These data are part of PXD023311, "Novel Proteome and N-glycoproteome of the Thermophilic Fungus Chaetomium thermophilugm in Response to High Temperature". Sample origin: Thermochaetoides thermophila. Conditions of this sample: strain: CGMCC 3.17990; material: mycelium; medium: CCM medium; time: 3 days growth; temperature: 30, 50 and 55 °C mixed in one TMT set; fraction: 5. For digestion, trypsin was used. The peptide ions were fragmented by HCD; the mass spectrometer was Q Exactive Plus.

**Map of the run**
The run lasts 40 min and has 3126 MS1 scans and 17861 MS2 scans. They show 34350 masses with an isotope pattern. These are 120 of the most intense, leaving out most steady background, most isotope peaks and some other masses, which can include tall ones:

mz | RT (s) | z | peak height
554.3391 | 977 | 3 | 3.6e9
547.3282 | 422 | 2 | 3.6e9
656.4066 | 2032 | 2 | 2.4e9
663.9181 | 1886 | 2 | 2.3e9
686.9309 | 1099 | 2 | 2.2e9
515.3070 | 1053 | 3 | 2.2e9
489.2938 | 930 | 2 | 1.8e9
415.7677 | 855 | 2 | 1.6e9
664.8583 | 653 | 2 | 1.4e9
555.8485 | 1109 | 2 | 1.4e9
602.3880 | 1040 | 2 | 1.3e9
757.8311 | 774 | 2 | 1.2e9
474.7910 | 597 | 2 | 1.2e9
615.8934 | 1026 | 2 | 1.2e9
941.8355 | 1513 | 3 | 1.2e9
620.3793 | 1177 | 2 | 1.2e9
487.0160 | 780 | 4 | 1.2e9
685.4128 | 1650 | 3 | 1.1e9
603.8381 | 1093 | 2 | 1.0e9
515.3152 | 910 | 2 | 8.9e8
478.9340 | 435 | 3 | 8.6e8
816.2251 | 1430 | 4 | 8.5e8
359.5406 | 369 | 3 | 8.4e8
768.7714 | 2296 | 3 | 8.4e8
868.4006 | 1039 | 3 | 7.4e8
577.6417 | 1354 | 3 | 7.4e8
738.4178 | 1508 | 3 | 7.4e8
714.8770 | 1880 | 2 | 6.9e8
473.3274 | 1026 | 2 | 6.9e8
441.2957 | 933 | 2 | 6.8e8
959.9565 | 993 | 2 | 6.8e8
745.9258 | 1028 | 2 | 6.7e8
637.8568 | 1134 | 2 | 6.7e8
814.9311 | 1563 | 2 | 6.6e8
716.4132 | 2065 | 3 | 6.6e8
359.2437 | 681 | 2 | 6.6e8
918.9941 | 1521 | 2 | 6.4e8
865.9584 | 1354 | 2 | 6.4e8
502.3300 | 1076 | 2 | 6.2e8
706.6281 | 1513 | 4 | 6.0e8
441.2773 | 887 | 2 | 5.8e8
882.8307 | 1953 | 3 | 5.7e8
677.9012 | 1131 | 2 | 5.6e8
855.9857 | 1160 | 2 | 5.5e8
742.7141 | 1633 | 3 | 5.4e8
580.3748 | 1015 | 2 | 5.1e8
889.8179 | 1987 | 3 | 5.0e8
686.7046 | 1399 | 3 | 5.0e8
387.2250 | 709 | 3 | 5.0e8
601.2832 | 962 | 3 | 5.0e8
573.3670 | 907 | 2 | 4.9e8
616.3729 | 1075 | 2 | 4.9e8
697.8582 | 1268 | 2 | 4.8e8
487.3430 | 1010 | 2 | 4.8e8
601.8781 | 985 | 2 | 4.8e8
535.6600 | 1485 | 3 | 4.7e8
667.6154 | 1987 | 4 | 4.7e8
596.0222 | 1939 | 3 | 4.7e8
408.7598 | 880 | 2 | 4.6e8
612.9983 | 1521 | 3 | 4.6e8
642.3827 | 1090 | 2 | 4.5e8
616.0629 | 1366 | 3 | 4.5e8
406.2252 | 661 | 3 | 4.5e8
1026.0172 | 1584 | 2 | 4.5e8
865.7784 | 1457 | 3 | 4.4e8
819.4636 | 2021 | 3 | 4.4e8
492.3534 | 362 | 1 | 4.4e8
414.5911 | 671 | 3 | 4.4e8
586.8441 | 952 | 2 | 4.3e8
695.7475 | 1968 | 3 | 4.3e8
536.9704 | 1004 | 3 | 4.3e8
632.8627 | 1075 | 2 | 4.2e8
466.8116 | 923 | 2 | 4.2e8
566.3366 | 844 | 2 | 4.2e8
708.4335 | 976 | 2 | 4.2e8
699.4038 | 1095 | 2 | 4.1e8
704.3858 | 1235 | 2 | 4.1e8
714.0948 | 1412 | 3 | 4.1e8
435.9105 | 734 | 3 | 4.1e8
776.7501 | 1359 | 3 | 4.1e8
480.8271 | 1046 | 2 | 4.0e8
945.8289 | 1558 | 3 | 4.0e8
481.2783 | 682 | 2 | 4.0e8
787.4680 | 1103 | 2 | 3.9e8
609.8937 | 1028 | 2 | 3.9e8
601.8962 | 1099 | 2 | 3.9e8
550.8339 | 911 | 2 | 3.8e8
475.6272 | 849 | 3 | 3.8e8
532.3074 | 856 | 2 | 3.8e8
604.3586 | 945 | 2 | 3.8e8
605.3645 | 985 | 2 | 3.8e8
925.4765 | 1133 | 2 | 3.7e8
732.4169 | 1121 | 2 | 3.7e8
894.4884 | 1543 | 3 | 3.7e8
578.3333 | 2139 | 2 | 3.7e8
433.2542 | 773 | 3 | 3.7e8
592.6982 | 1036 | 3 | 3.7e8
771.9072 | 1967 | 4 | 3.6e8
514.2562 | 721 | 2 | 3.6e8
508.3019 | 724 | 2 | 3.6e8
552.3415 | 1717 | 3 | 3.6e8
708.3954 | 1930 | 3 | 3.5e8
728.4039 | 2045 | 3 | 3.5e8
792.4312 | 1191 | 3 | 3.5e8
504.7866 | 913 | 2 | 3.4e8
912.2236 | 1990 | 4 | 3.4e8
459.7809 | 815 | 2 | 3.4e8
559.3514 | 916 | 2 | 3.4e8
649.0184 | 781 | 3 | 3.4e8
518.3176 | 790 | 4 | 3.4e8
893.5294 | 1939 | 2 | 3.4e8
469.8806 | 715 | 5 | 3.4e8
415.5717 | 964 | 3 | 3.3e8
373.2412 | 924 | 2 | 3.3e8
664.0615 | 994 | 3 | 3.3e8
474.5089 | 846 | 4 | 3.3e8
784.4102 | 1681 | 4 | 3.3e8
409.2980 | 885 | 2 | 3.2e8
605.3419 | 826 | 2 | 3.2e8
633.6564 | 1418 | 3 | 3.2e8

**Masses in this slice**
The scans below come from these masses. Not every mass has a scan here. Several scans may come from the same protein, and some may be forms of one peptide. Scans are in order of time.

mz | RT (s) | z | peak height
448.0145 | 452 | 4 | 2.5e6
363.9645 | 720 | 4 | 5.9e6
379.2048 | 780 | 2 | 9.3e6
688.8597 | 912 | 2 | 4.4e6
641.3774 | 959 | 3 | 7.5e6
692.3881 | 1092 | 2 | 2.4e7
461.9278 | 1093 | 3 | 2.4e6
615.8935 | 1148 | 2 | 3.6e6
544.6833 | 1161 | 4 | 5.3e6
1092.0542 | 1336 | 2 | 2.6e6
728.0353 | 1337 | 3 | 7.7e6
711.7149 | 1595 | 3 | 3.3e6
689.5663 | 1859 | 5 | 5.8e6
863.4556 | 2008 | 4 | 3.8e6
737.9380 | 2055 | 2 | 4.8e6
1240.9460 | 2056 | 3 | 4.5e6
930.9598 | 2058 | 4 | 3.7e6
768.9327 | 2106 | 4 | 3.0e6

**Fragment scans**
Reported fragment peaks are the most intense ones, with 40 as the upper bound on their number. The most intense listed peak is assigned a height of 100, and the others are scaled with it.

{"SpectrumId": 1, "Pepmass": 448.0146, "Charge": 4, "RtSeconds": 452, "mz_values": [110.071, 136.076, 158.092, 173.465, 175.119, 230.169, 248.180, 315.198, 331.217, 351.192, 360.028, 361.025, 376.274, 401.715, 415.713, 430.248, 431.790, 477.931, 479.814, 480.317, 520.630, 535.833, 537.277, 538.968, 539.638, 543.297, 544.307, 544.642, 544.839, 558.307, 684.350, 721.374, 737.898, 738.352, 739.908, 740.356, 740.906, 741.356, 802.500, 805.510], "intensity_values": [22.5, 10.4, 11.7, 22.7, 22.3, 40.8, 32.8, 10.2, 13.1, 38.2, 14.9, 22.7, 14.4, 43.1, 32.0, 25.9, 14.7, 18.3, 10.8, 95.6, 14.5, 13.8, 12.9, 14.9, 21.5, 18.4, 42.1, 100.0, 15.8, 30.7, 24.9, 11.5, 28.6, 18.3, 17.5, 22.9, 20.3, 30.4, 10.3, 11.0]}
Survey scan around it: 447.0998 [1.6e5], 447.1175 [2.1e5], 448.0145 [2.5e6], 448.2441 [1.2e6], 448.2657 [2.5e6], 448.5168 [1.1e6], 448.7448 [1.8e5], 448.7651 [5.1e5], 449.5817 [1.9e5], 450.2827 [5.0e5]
Top candidate: [+229.1629]-AERDEPEK[+229.1629]K[+229.1629], probability 0.99
From: Nucleoporin NUP56 (NUP56, G0S8I1, Chaetomium thermophilum)
Fragment matches: 376.274 (y1); 431.790 (y3 2+); 480.317 (y4 2+); 544.839 (y5 2+); 430.248 (b2); 351.192 (b4 2+); 415.713 (b5 2+); 535.833 (y5-H2O 2+); 684.350 (b4-NH3); 230.169 (tag ion)

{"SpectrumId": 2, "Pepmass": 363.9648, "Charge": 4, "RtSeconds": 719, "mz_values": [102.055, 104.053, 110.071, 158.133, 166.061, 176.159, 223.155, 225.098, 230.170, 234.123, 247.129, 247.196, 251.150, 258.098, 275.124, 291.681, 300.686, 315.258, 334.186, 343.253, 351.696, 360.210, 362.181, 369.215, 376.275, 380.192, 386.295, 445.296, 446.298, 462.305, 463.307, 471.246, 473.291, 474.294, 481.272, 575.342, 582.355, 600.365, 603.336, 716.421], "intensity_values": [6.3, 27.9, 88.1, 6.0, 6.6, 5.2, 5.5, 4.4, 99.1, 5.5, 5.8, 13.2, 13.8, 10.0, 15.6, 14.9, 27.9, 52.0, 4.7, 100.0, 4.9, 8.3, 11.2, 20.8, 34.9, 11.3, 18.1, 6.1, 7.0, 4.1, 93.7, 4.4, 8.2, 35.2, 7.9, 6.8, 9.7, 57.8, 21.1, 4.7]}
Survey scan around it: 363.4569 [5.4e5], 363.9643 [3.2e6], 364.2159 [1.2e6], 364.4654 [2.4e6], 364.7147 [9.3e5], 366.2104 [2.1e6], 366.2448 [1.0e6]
Top candidate: [+229.1629]-IMELHHSK[+229.1629], probability 0.99
From: Superoxide dismutase (CTHT_0019550, G0S339, Chaetomium thermophilum)
Fragment matches: 376.275 (y1); 463.307 (y2); 600.365 (y3); 300.686 (y3 2+); 369.215 (y4 2+); 343.253 (b1); 474.294 (b2); 603.336 (b3); 716.421 (b4); 445.296 (y2-H2O); 223.155 (y2-H2O 2+); 582.355 (y3-H2O); 291.681 (y3-H2O 2+); 360.210 (y4-H2O 2+); 481.272 (y6-H2O 2+); 315.258 (a1); 446.298 (a2); 575.342 (a3); 225.098 (internal-HS); 247.129 (internal-HH-CO); 251.150 (internal-LH); 275.124 (internal-HH); 362.181 (internal-ELH-H2O); 380.192 (internal-ELH); 102.055 (immonium E); 104.053 (immonium M); 110.071 (immonium H); 230.170 (tag ion)

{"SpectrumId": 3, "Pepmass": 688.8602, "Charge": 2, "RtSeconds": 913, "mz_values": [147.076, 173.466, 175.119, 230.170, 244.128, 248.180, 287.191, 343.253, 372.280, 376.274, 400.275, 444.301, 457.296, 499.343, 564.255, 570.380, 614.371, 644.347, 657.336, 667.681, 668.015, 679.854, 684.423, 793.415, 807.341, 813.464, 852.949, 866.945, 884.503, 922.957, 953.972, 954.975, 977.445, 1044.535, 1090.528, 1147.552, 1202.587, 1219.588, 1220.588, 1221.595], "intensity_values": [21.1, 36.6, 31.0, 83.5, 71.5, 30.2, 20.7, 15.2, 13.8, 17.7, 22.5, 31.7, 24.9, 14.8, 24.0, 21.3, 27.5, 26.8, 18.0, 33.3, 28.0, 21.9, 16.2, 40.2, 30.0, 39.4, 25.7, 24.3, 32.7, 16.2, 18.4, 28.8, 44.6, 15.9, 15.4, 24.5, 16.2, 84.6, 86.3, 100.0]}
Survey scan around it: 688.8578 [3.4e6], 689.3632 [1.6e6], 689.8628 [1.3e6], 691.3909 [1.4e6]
Top candidate: [+229.1629]-GLGLGGEAC[+57.0215]SAR, probability 0.99
From: Synthetase-like protein (CTHT_0039770, G0S4D3, Chaetomium thermophilum)
Fragment matches: 175.119 (y1); 564.255 (y5); 807.341 (y8); 977.445 (y10); 1090.528 (y11); 287.191 (b1); 400.275 (b2); 457.296 (b3); 570.380 (b4); 684.423 (b6); 813.464 (b7); 884.503 (b8); 1044.535 (b9); 372.280 (a2); 679.854 (prec-H2O 2+); 230.170 (tag ion)

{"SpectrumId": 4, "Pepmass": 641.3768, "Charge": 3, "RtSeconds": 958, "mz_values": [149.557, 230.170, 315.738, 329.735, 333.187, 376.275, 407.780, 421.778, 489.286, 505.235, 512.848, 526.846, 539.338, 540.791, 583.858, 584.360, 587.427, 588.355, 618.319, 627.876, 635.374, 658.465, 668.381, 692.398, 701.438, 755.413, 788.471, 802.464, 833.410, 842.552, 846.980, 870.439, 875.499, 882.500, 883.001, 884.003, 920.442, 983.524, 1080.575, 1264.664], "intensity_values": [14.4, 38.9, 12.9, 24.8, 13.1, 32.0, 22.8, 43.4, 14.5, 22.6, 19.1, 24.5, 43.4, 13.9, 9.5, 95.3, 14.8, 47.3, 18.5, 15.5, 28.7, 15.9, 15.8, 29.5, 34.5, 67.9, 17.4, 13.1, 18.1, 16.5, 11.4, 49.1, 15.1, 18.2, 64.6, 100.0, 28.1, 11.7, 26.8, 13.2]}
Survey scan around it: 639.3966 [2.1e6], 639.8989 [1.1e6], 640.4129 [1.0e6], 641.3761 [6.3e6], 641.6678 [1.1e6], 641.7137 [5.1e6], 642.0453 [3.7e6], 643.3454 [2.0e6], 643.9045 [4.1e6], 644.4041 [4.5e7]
Top candidate: [+229.1629]-K[+229.1629]APSPLDSEYK[+229.1629], probability 0.99
From: GPI ethanolamine phosphate transferase 3-like protein (CTHT_0023260, G0S4R5, Chaetomium thermophilum)
Fragment matches: 376.275 (y1); 539.338 (y2); 668.381 (y3); 755.413 (y4); 870.439 (y5); 983.524 (y6); 1080.575 (y7); 540.791 (y7 2+); 1264.664 (y9); 587.427 (b1); 658.465 (b2); 329.735 (b2 2+); 842.552 (b4); 421.778 (b4 2+); 526.846 (b6 2+); 584.360 (b7 2+); 627.876 (b8 2+); 692.398 (b9 2+); 635.374 (prec-H2O 3+); 230.170 (tag ion)
Probably co-isolated: [+229.1629]-TASVLSSQSSQLGDASR, 3+, precursor 641.67. Ions: 333.187 (y3); 489.286 (b3); 505.235 (y5); 588.355 (b4); 618.319 (y6); 701.438 (b5); 788.471 (b6); 833.410 (y8); 875.499 (b7); 920.442 (y9)

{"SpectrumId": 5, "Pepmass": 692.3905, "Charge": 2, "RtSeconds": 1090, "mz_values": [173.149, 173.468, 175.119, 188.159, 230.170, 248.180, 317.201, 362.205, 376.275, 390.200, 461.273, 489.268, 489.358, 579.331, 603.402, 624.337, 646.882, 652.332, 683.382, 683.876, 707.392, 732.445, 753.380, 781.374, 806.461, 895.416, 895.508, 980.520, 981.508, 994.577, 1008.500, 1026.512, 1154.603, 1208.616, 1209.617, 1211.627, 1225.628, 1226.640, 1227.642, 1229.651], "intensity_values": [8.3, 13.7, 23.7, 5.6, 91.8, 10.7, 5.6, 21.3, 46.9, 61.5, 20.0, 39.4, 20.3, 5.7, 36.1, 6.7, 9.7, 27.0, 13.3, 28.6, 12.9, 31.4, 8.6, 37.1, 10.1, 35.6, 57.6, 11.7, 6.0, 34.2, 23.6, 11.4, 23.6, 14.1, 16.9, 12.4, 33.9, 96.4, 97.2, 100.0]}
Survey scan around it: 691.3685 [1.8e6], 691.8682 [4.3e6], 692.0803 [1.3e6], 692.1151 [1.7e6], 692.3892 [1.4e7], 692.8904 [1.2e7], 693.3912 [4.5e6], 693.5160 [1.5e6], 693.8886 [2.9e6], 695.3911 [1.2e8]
Top candidate: [+229.1629]-C[+57.0215]VYENLK[+229.1629], probability 0.99
From: NADH-ubiquinone oxidoreductase (CTHT_0010950, G0S0R3, Chaetomium thermophilum)
Fragment matches: 376.275 (y1); 489.358 (y2); 603.402 (y3); 732.445 (y4); 895.508 (y5); 994.577 (y6); 390.200 (b1); 489.268 (b2); 652.332 (b3); 781.374 (b4); 895.416 (b5); 1008.500 (b6); 362.205 (a1); 461.273 (a2); 624.337 (a3); 753.380 (a4); 683.382 (prec-H2O 2+); 683.876 (prec-NH3 2+); 230.170 (tag ion)

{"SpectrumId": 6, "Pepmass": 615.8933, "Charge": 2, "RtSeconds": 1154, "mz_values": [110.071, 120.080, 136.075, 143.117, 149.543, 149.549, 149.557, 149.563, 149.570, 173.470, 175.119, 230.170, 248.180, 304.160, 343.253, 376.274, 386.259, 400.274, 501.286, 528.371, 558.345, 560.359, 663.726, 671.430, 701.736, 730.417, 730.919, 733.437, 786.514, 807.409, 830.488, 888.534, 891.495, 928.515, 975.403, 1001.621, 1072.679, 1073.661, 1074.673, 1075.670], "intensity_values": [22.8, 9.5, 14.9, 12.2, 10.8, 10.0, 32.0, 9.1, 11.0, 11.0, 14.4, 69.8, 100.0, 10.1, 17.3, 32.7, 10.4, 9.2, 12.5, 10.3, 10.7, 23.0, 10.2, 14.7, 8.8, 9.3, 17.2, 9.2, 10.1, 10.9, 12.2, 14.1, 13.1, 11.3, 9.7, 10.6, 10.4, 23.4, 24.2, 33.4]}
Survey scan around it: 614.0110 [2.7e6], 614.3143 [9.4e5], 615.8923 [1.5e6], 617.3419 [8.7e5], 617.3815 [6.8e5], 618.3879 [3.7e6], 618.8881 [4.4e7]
Top candidate: [+229.1629]-LGASLPSK[+229.1629], probability 0.65 / none of these, probability 0.35
From: PWI domain-containing protein (CTHT_0035420, G0S6S4, Chaetomium thermophilum), if the peptide is right
Fragment matches: 376.274 (y1); 560.359 (y3); 888.534 (y7); 343.253 (b1); 400.274 (b2); 558.345 (b4); 671.430 (b5); 230.170 (tag ion)

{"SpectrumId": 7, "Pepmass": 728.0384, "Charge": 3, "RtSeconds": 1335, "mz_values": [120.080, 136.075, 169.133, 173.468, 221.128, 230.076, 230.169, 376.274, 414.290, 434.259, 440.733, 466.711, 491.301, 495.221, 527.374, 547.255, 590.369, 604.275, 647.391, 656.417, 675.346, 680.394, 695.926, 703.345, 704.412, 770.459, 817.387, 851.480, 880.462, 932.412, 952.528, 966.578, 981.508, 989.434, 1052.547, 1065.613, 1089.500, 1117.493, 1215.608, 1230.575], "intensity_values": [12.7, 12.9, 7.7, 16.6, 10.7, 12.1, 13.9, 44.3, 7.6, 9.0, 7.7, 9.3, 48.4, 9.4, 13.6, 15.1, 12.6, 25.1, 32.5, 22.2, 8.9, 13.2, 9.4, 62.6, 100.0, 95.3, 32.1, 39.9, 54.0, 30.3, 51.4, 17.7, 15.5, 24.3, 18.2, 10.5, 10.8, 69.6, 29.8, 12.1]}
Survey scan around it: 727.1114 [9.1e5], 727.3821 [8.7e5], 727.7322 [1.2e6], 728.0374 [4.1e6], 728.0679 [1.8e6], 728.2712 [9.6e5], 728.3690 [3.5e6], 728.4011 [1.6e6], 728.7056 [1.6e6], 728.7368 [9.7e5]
Top candidate: [+229.1629]-DSDGVNDGQITFGGVDK[+229.1629], probability 0.99
From: Aspartic-type endopeptidase-like protein (CTHT_0013610, G0S1H4, Chaetomium thermophilum)
Fragment matches: 376.274 (y1); 491.301 (y2); 590.369 (y3); 647.391 (y4); 704.412 (y5); 851.480 (y6); 952.528 (y7); 1065.613 (y8); 547.255 (b3); 604.275 (b4); 703.345 (b5); 817.387 (b6); 932.412 (b7); 989.434 (b8); 1117.493 (b9); 1230.575 (b10); 675.346 (a5); 1089.500 (a9); 230.076 (internal-ND); 120.080 (immonium F); 230.169 (tag ion)
Probably co-isolated: [+229.1629]-LALENPVYATPTGHELAR, 3+, precursor 727.73. Ions: 414.290 (b2); 527.374 (b3); 656.417 (b4); 770.459 (b5); 880.462 (y8); 966.578 (b7); 981.508 (y9); 1052.547 (y10); 1215.608 (y11)

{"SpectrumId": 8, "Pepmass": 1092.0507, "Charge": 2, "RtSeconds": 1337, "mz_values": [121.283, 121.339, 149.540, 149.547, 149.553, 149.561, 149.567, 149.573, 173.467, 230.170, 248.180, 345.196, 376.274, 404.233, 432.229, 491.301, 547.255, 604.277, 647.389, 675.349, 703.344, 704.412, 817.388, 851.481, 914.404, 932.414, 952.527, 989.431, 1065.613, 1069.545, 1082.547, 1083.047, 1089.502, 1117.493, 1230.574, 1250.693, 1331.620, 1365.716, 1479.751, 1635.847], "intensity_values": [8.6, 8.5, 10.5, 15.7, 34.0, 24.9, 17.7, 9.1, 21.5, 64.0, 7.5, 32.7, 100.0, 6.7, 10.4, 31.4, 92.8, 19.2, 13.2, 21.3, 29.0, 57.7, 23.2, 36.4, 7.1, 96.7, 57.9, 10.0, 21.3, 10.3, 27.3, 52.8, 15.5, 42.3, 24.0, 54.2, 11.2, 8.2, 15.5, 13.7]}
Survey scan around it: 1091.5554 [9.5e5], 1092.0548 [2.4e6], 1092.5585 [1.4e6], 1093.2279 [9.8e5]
Top candidate: [+229.1629]-DSDGVNDGQITFGGVDK[+229.1629] at M+1, probability 0.99
From: Aspartic-type endopeptidase-like protein (CTHT_0013610, G0S1H4, Chaetomium thermophilum)
Fragment matches: 376.274 (y1); 491.301 (y2); 647.389 (y4); 704.412 (y5); 851.481 (y6); 952.527 (y7); 1065.613 (y8); 1250.693 (y10); 1365.716 (y11); 1479.751 (y12); 1635.847 (y14); 345.196 (b1); 432.229 (b2); 547.255 (b3); 604.277 (b4); 703.344 (b5); 817.388 (b6); 932.414 (b7); 989.431 (b8); 1117.493 (b9); 1230.574 (b10); 1331.620 (b11); 914.404 (b7-H2O); 404.233 (a2); 675.349 (a5); 1089.502 (a9); 1082.547 (prec-H2O 2+); 1083.047 (prec-NH3 2+); 230.170 (tag ion)

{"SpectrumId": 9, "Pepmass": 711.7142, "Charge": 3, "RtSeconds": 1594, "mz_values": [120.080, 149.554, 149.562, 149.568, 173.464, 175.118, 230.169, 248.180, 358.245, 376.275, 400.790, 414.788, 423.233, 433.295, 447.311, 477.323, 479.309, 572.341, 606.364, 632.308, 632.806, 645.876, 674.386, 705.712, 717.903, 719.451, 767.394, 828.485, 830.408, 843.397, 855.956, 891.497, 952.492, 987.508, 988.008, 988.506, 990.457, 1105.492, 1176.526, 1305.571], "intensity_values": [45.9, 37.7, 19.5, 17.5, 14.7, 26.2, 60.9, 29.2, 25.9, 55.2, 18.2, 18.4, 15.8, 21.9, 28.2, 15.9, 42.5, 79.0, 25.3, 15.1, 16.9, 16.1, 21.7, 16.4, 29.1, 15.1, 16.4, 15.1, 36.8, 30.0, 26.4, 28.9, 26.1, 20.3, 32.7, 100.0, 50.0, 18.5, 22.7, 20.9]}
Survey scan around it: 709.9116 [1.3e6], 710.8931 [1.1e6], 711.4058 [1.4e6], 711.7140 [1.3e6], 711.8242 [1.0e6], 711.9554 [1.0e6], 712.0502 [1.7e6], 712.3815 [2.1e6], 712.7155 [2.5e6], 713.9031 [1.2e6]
Top candidate: no confident match

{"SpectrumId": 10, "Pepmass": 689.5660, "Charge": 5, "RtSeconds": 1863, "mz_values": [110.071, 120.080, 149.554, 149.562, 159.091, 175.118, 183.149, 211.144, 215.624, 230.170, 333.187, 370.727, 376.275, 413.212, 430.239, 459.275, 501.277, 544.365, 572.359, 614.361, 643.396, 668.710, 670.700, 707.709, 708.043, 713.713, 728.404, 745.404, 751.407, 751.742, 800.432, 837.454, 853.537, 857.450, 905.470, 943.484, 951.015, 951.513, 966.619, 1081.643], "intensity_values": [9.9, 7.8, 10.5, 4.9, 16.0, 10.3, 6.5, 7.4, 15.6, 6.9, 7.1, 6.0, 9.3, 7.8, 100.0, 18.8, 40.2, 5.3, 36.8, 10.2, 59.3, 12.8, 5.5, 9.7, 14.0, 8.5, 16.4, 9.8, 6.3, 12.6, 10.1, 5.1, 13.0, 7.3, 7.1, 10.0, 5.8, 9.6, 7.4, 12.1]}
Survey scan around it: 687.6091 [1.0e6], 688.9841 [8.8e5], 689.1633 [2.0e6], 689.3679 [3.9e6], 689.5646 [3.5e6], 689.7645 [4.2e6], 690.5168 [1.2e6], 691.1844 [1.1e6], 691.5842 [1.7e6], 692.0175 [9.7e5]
Top candidate: [+229.1629]-AASLAPLLN[+0.9840]FHGGGHLNHTLFWENLAPASR at M+2, probability 0.90
From: Superoxide dismutase (CTHT_0019550, G0S339, Chaetomium thermophilum)
Fragment matches: 175.118 (y1); 333.187 (y3); 430.239 (y4); 215.624 (y4 2+); 501.277 (y5); 614.361 (y6); 728.404 (y7); 857.450 (y8); 459.275 (b3); 572.359 (b4); 643.396 (b5); 853.537 (b7); 966.619 (b8); 1081.643 (b9); 837.454 (b15 2+); 951.015 (b17 2+); 713.713 (b19 3+); 751.407 (b20 3+); 800.432 (b21 3+); 905.470 (b23 3+); 943.484 (b24 3+); 413.212 (y4-NH3); 544.365 (a4); 183.149 (internal-PL-CO); 211.144 (internal-PL); 110.071 (immonium H); 120.080 (immonium F); 159.091 (immonium W); 230.170 (tag ion); 751.742 (b20 3+ isotope); 951.513 (b17 2+ isotope)

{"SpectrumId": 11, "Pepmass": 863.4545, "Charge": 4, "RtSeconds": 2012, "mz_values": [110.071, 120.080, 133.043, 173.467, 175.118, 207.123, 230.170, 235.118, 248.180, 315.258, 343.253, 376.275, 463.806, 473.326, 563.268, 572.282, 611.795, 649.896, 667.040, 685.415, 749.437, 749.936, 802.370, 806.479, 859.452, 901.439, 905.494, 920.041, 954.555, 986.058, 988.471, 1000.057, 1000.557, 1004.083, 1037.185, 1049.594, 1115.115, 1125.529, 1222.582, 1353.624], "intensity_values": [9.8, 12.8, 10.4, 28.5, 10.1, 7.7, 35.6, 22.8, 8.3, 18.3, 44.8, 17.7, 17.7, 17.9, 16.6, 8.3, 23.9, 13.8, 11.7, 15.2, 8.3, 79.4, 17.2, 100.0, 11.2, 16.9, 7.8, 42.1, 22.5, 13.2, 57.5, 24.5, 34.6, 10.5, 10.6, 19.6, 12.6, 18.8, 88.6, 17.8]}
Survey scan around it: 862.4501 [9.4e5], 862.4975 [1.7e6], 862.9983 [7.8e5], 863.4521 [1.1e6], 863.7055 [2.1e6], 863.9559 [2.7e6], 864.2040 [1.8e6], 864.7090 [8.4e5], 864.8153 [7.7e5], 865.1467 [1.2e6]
Top candidate: [+229.1629]-IPEK[+229.1629]PGAFAELINC[+57.0215]VMPHSVTEFSYR, probability 0.99
From: Threonine dehydratase (CTHT_0048140, G0SAX5, Chaetomium thermophilum)
Fragment matches: 175.118 (y1); 572.282 (y4); 802.370 (y6); 901.439 (y7); 988.471 (y8); 1125.529 (y9); 563.268 (y9 2+); 1222.582 (y10); 611.795 (y10 2+); 1353.624 (y11); 343.253 (b1); 463.806 (b4 2+); 649.896 (b8 2+); 685.415 (b9 2+); 749.936 (b10 2+); 806.479 (b11 2+); 920.041 (b13 2+); 1000.057 (b14 2+); 1049.594 (b15 2+); 1115.115 (b16 2+); 315.258 (a1); 207.123 (internal-PH-CO); 235.118 (internal-PH); 110.071 (immonium H); 120.080 (immonium F); 133.043 (immonium C(cam)); 230.170 (tag ion); 1000.557 (b14 2+ isotope)

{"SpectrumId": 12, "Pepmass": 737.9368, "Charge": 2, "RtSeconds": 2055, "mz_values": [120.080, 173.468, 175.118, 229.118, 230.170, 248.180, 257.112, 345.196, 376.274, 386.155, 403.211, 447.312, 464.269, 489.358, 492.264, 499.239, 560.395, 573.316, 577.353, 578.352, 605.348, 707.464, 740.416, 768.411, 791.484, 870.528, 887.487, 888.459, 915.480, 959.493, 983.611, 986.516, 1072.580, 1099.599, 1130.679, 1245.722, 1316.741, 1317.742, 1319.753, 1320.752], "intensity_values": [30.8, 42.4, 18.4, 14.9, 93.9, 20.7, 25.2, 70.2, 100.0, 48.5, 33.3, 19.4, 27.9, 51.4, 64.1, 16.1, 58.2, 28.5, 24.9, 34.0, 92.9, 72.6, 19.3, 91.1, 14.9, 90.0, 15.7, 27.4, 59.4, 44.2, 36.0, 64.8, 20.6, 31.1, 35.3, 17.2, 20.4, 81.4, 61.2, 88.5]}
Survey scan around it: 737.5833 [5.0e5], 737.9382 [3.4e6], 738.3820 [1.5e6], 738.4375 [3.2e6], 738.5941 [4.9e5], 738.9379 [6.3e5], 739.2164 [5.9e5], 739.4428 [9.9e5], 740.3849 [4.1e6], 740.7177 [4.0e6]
Top candidate: [+229.1629]-DFLYFALK[+229.1629], probability 0.99
From: non-specific serine/threonine protein kinase (CTHT_0044110, G0S907, Chaetomium thermophilum)
Fragment matches: 376.274 (y1); 489.358 (y2); 560.395 (y3); 707.464 (y4); 870.528 (y5); 983.611 (y6); 1130.679 (y7); 345.196 (b1); 492.264 (b2); 605.348 (b3); 768.411 (b4); 915.480 (b5); 986.516 (b6); 1099.599 (b7); 464.269 (a2); 577.353 (a3); 740.416 (a4); 887.487 (a5); 120.080 (immonium F); 230.170 (tag ion)

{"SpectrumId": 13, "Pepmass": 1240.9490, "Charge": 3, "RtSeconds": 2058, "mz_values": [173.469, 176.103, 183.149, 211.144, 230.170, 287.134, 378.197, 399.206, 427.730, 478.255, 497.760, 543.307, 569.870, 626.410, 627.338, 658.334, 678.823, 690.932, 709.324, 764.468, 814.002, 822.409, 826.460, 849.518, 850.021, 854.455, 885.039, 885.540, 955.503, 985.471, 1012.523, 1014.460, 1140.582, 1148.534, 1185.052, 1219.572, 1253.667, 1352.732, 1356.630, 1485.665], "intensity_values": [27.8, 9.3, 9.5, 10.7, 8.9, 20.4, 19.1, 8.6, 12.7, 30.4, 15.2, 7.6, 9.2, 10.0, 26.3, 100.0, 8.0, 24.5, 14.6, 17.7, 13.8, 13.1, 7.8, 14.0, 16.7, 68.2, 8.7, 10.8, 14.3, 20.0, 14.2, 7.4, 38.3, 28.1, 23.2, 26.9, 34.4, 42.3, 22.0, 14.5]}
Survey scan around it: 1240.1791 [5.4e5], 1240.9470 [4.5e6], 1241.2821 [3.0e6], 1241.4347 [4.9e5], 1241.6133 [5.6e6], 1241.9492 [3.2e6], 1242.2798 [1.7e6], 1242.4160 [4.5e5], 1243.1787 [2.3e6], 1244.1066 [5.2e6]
Top candidate: [+229.1629]-ANQDPVTGQLVPLMGIDAWEHAYYLQYENR, probability 0.99
From: Superoxide dismutase (CTHT_0019550, G0S339, Chaetomium thermophilum)
Fragment matches: 709.324 (y5); 822.409 (y6); 985.471 (y7); 1148.534 (y8); 1219.572 (y9); 1356.630 (y10); 678.823 (y10 2+); 1485.665 (y11); 1014.460 (y16 2+); 1185.052 (y19 2+); 543.307 (b3); 658.334 (b4); 854.455 (b6); 955.503 (b7); 1012.523 (b8); 1140.582 (b9); 1253.667 (b10); 1352.732 (b11); 826.460 (a6); 183.149 (internal-PL-CO); 211.144 (internal-PL); 287.134 (internal-TGQ); 399.206 (internal-PLMG); 230.170 (tag ion)

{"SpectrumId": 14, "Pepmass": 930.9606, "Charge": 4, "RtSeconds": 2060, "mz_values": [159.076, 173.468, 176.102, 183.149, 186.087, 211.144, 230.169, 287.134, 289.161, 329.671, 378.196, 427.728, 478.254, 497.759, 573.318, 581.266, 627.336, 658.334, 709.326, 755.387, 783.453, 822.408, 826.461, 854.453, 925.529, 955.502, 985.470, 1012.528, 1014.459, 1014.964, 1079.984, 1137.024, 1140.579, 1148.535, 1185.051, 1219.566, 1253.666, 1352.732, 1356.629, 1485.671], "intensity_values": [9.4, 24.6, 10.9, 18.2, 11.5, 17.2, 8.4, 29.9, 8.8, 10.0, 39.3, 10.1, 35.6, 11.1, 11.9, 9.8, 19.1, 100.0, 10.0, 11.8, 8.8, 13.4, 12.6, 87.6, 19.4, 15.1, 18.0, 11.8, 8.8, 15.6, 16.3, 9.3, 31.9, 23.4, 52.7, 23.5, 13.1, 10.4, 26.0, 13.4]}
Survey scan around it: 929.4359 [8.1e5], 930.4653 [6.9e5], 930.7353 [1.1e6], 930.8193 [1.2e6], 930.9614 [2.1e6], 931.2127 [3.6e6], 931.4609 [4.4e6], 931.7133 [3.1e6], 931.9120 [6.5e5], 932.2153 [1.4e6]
Same neutral mass as scan 13, in a different charge state and at about the same time. Recurring here: scan 13's y6, y7, y8, y9, y10, y11, y16 2+ and y19 2+.
Top candidate: [+229.1629]-ANQDPVTGQLVPLMGIDAWEHAYYLQYENR, probability 0.99
From: Superoxide dismutase (CTHT_0019550, G0S339, Chaetomium thermophilum)
Fragment matches: 289.161 (y2); 581.266 (y4); 709.326 (y5); 822.408 (y6); 985.470 (y7); 1148.535 (y8); 1219.566 (y9); 1356.629 (y10); 1485.671 (y11); 1014.459 (y16 2+); 1079.984 (y17 2+); 1185.051 (y19 2+); 658.334 (b4); 755.387 (b5); 854.453 (b6); 955.502 (b7); 1012.528 (b8); 1140.579 (b9); 1253.666 (b10); 1352.732 (b11); 826.461 (a6); 159.076 (internal-TG); 183.149 (internal-PL-CO); 186.087 (internal-GQ); 211.144 (internal-PL); 287.134 (internal-TGQ); 230.169 (tag ion); 1014.964 (y16 2+ isotope)

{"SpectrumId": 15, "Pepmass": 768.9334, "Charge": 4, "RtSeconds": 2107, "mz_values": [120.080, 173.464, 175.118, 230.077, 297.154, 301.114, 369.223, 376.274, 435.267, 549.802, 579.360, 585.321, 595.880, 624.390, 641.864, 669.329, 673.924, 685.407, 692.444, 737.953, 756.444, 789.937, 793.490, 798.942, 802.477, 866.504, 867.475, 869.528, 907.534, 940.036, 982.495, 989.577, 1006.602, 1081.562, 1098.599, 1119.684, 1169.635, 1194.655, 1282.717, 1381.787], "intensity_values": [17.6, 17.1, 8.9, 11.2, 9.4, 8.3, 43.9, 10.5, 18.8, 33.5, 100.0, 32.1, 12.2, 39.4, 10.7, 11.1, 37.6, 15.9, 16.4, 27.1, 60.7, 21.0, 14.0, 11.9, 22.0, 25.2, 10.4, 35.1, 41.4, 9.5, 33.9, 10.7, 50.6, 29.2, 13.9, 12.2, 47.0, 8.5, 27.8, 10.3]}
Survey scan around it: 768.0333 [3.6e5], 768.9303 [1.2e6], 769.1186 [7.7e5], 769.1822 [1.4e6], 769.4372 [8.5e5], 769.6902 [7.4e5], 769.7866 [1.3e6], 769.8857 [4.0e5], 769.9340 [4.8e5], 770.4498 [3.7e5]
Top candidate: [+229.1629]-K[+229.1629]VVEYLGVQEQFLVDVVEEHVR, probability 0.99
From: PWI domain-containing protein (CTHT_0035420, G0S6S4, Chaetomium thermophilum)
Fragment matches: 175.118 (y1); 669.329 (y5); 982.495 (y8); 1081.562 (y9); 1194.655 (y10); 595.880 (b6 2+); 624.390 (b7 2+); 673.924 (b8 2+); 737.953 (b9 2+); 802.477 (b10 2+); 866.504 (b11 2+); 940.036 (b12 2+); 120.080 (immonium F)

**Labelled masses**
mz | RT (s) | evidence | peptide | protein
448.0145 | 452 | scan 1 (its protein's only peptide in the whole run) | [+229.1629]-AERDEPEK[+229.1629]K[+229.1629] | NUP56 (rests on one peptide)
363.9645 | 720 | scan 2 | [+229.1629]-IMELHHSK[+229.1629] | Superoxide dismutase (G0S339)
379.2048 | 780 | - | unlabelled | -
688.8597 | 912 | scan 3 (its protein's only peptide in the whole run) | [+229.1629]-GLGLGGEAC[+57.0215]SAR | Synthetase-like protein (G0S4D3) (rests on one peptide)
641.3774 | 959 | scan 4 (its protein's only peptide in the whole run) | [+229.1629]-K[+229.1629]APSPLDSEYK[+229.1629] | GPI ethanolamine phosphate transferase 3-like protein (G0S4R5) (rests on one peptide)
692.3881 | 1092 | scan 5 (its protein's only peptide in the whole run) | [+229.1629]-C[+57.0215]VYENLK[+229.1629] | NADH-ubiquinone oxidoreductase (G0S0R3) (rests on one peptide)
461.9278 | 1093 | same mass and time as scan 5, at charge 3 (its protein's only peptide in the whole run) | [+229.1629]-C[+57.0215]VYENLK[+229.1629] | NADH-ubiquinone oxidoreductase (G0S0R3) (rests on one peptide)
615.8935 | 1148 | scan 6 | [+229.1629]-LGASLPSK[+229.1629] (uncertain) | PWI domain-containing protein (G0S6S4), if the peptide is right
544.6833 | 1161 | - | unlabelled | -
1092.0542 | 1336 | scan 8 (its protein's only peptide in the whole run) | [+229.1629]-DSDGVNDGQITFGGVDK[+229.1629] at M+1 | Aspartic-type endopeptidase-like protein (G0S1H4) (rests on one peptide)
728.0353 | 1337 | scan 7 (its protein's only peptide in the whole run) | [+229.1629]-DSDGVNDGQITFGGVDK[+229.1629] | Aspartic-type endopeptidase-like protein (G0S1H4) (rests on one peptide)
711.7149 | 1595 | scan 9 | unlabelled | -
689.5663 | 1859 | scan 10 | [+229.1629]-AASLAPLLN[+0.9840]FHGGGHLNHTLFWENLAPASR at M+2 | Superoxide dismutase (G0S339)
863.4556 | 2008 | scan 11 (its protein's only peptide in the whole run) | [+229.1629]-IPEK[+229.1629]PGAFAELINC[+57.0215]VMPHSVTEFSYR | Threonine dehydratase (G0SAX5) (rests on one peptide)
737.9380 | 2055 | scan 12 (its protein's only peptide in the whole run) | [+229.1629]-DFLYFALK[+229.1629] | non-specific serine/threonine protein kinase (G0S907) (rests on one peptide)
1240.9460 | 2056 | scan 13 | [+229.1629]-ANQDPVTGQLVPLMGIDAWEHAYYLQYENR | Superoxide dismutase (G0S339)
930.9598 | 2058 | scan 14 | [+229.1629]-ANQDPVTGQLVPLMGIDAWEHAYYLQYENR | Superoxide dismutase (G0S339)
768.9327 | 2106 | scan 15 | [+229.1629]-K[+229.1629]VVEYLGVQEQFLVDVVEEHVR | PWI domain-containing protein (G0S6S4)

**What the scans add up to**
- Scans 2, 10, 13 and 14: 3 peptides of Superoxide dismutase (CTHT_0019550, G0S339, Chaetomium thermophilum). These scans cover residues 52-59, 87-116 and 174-203 of its 227 residues.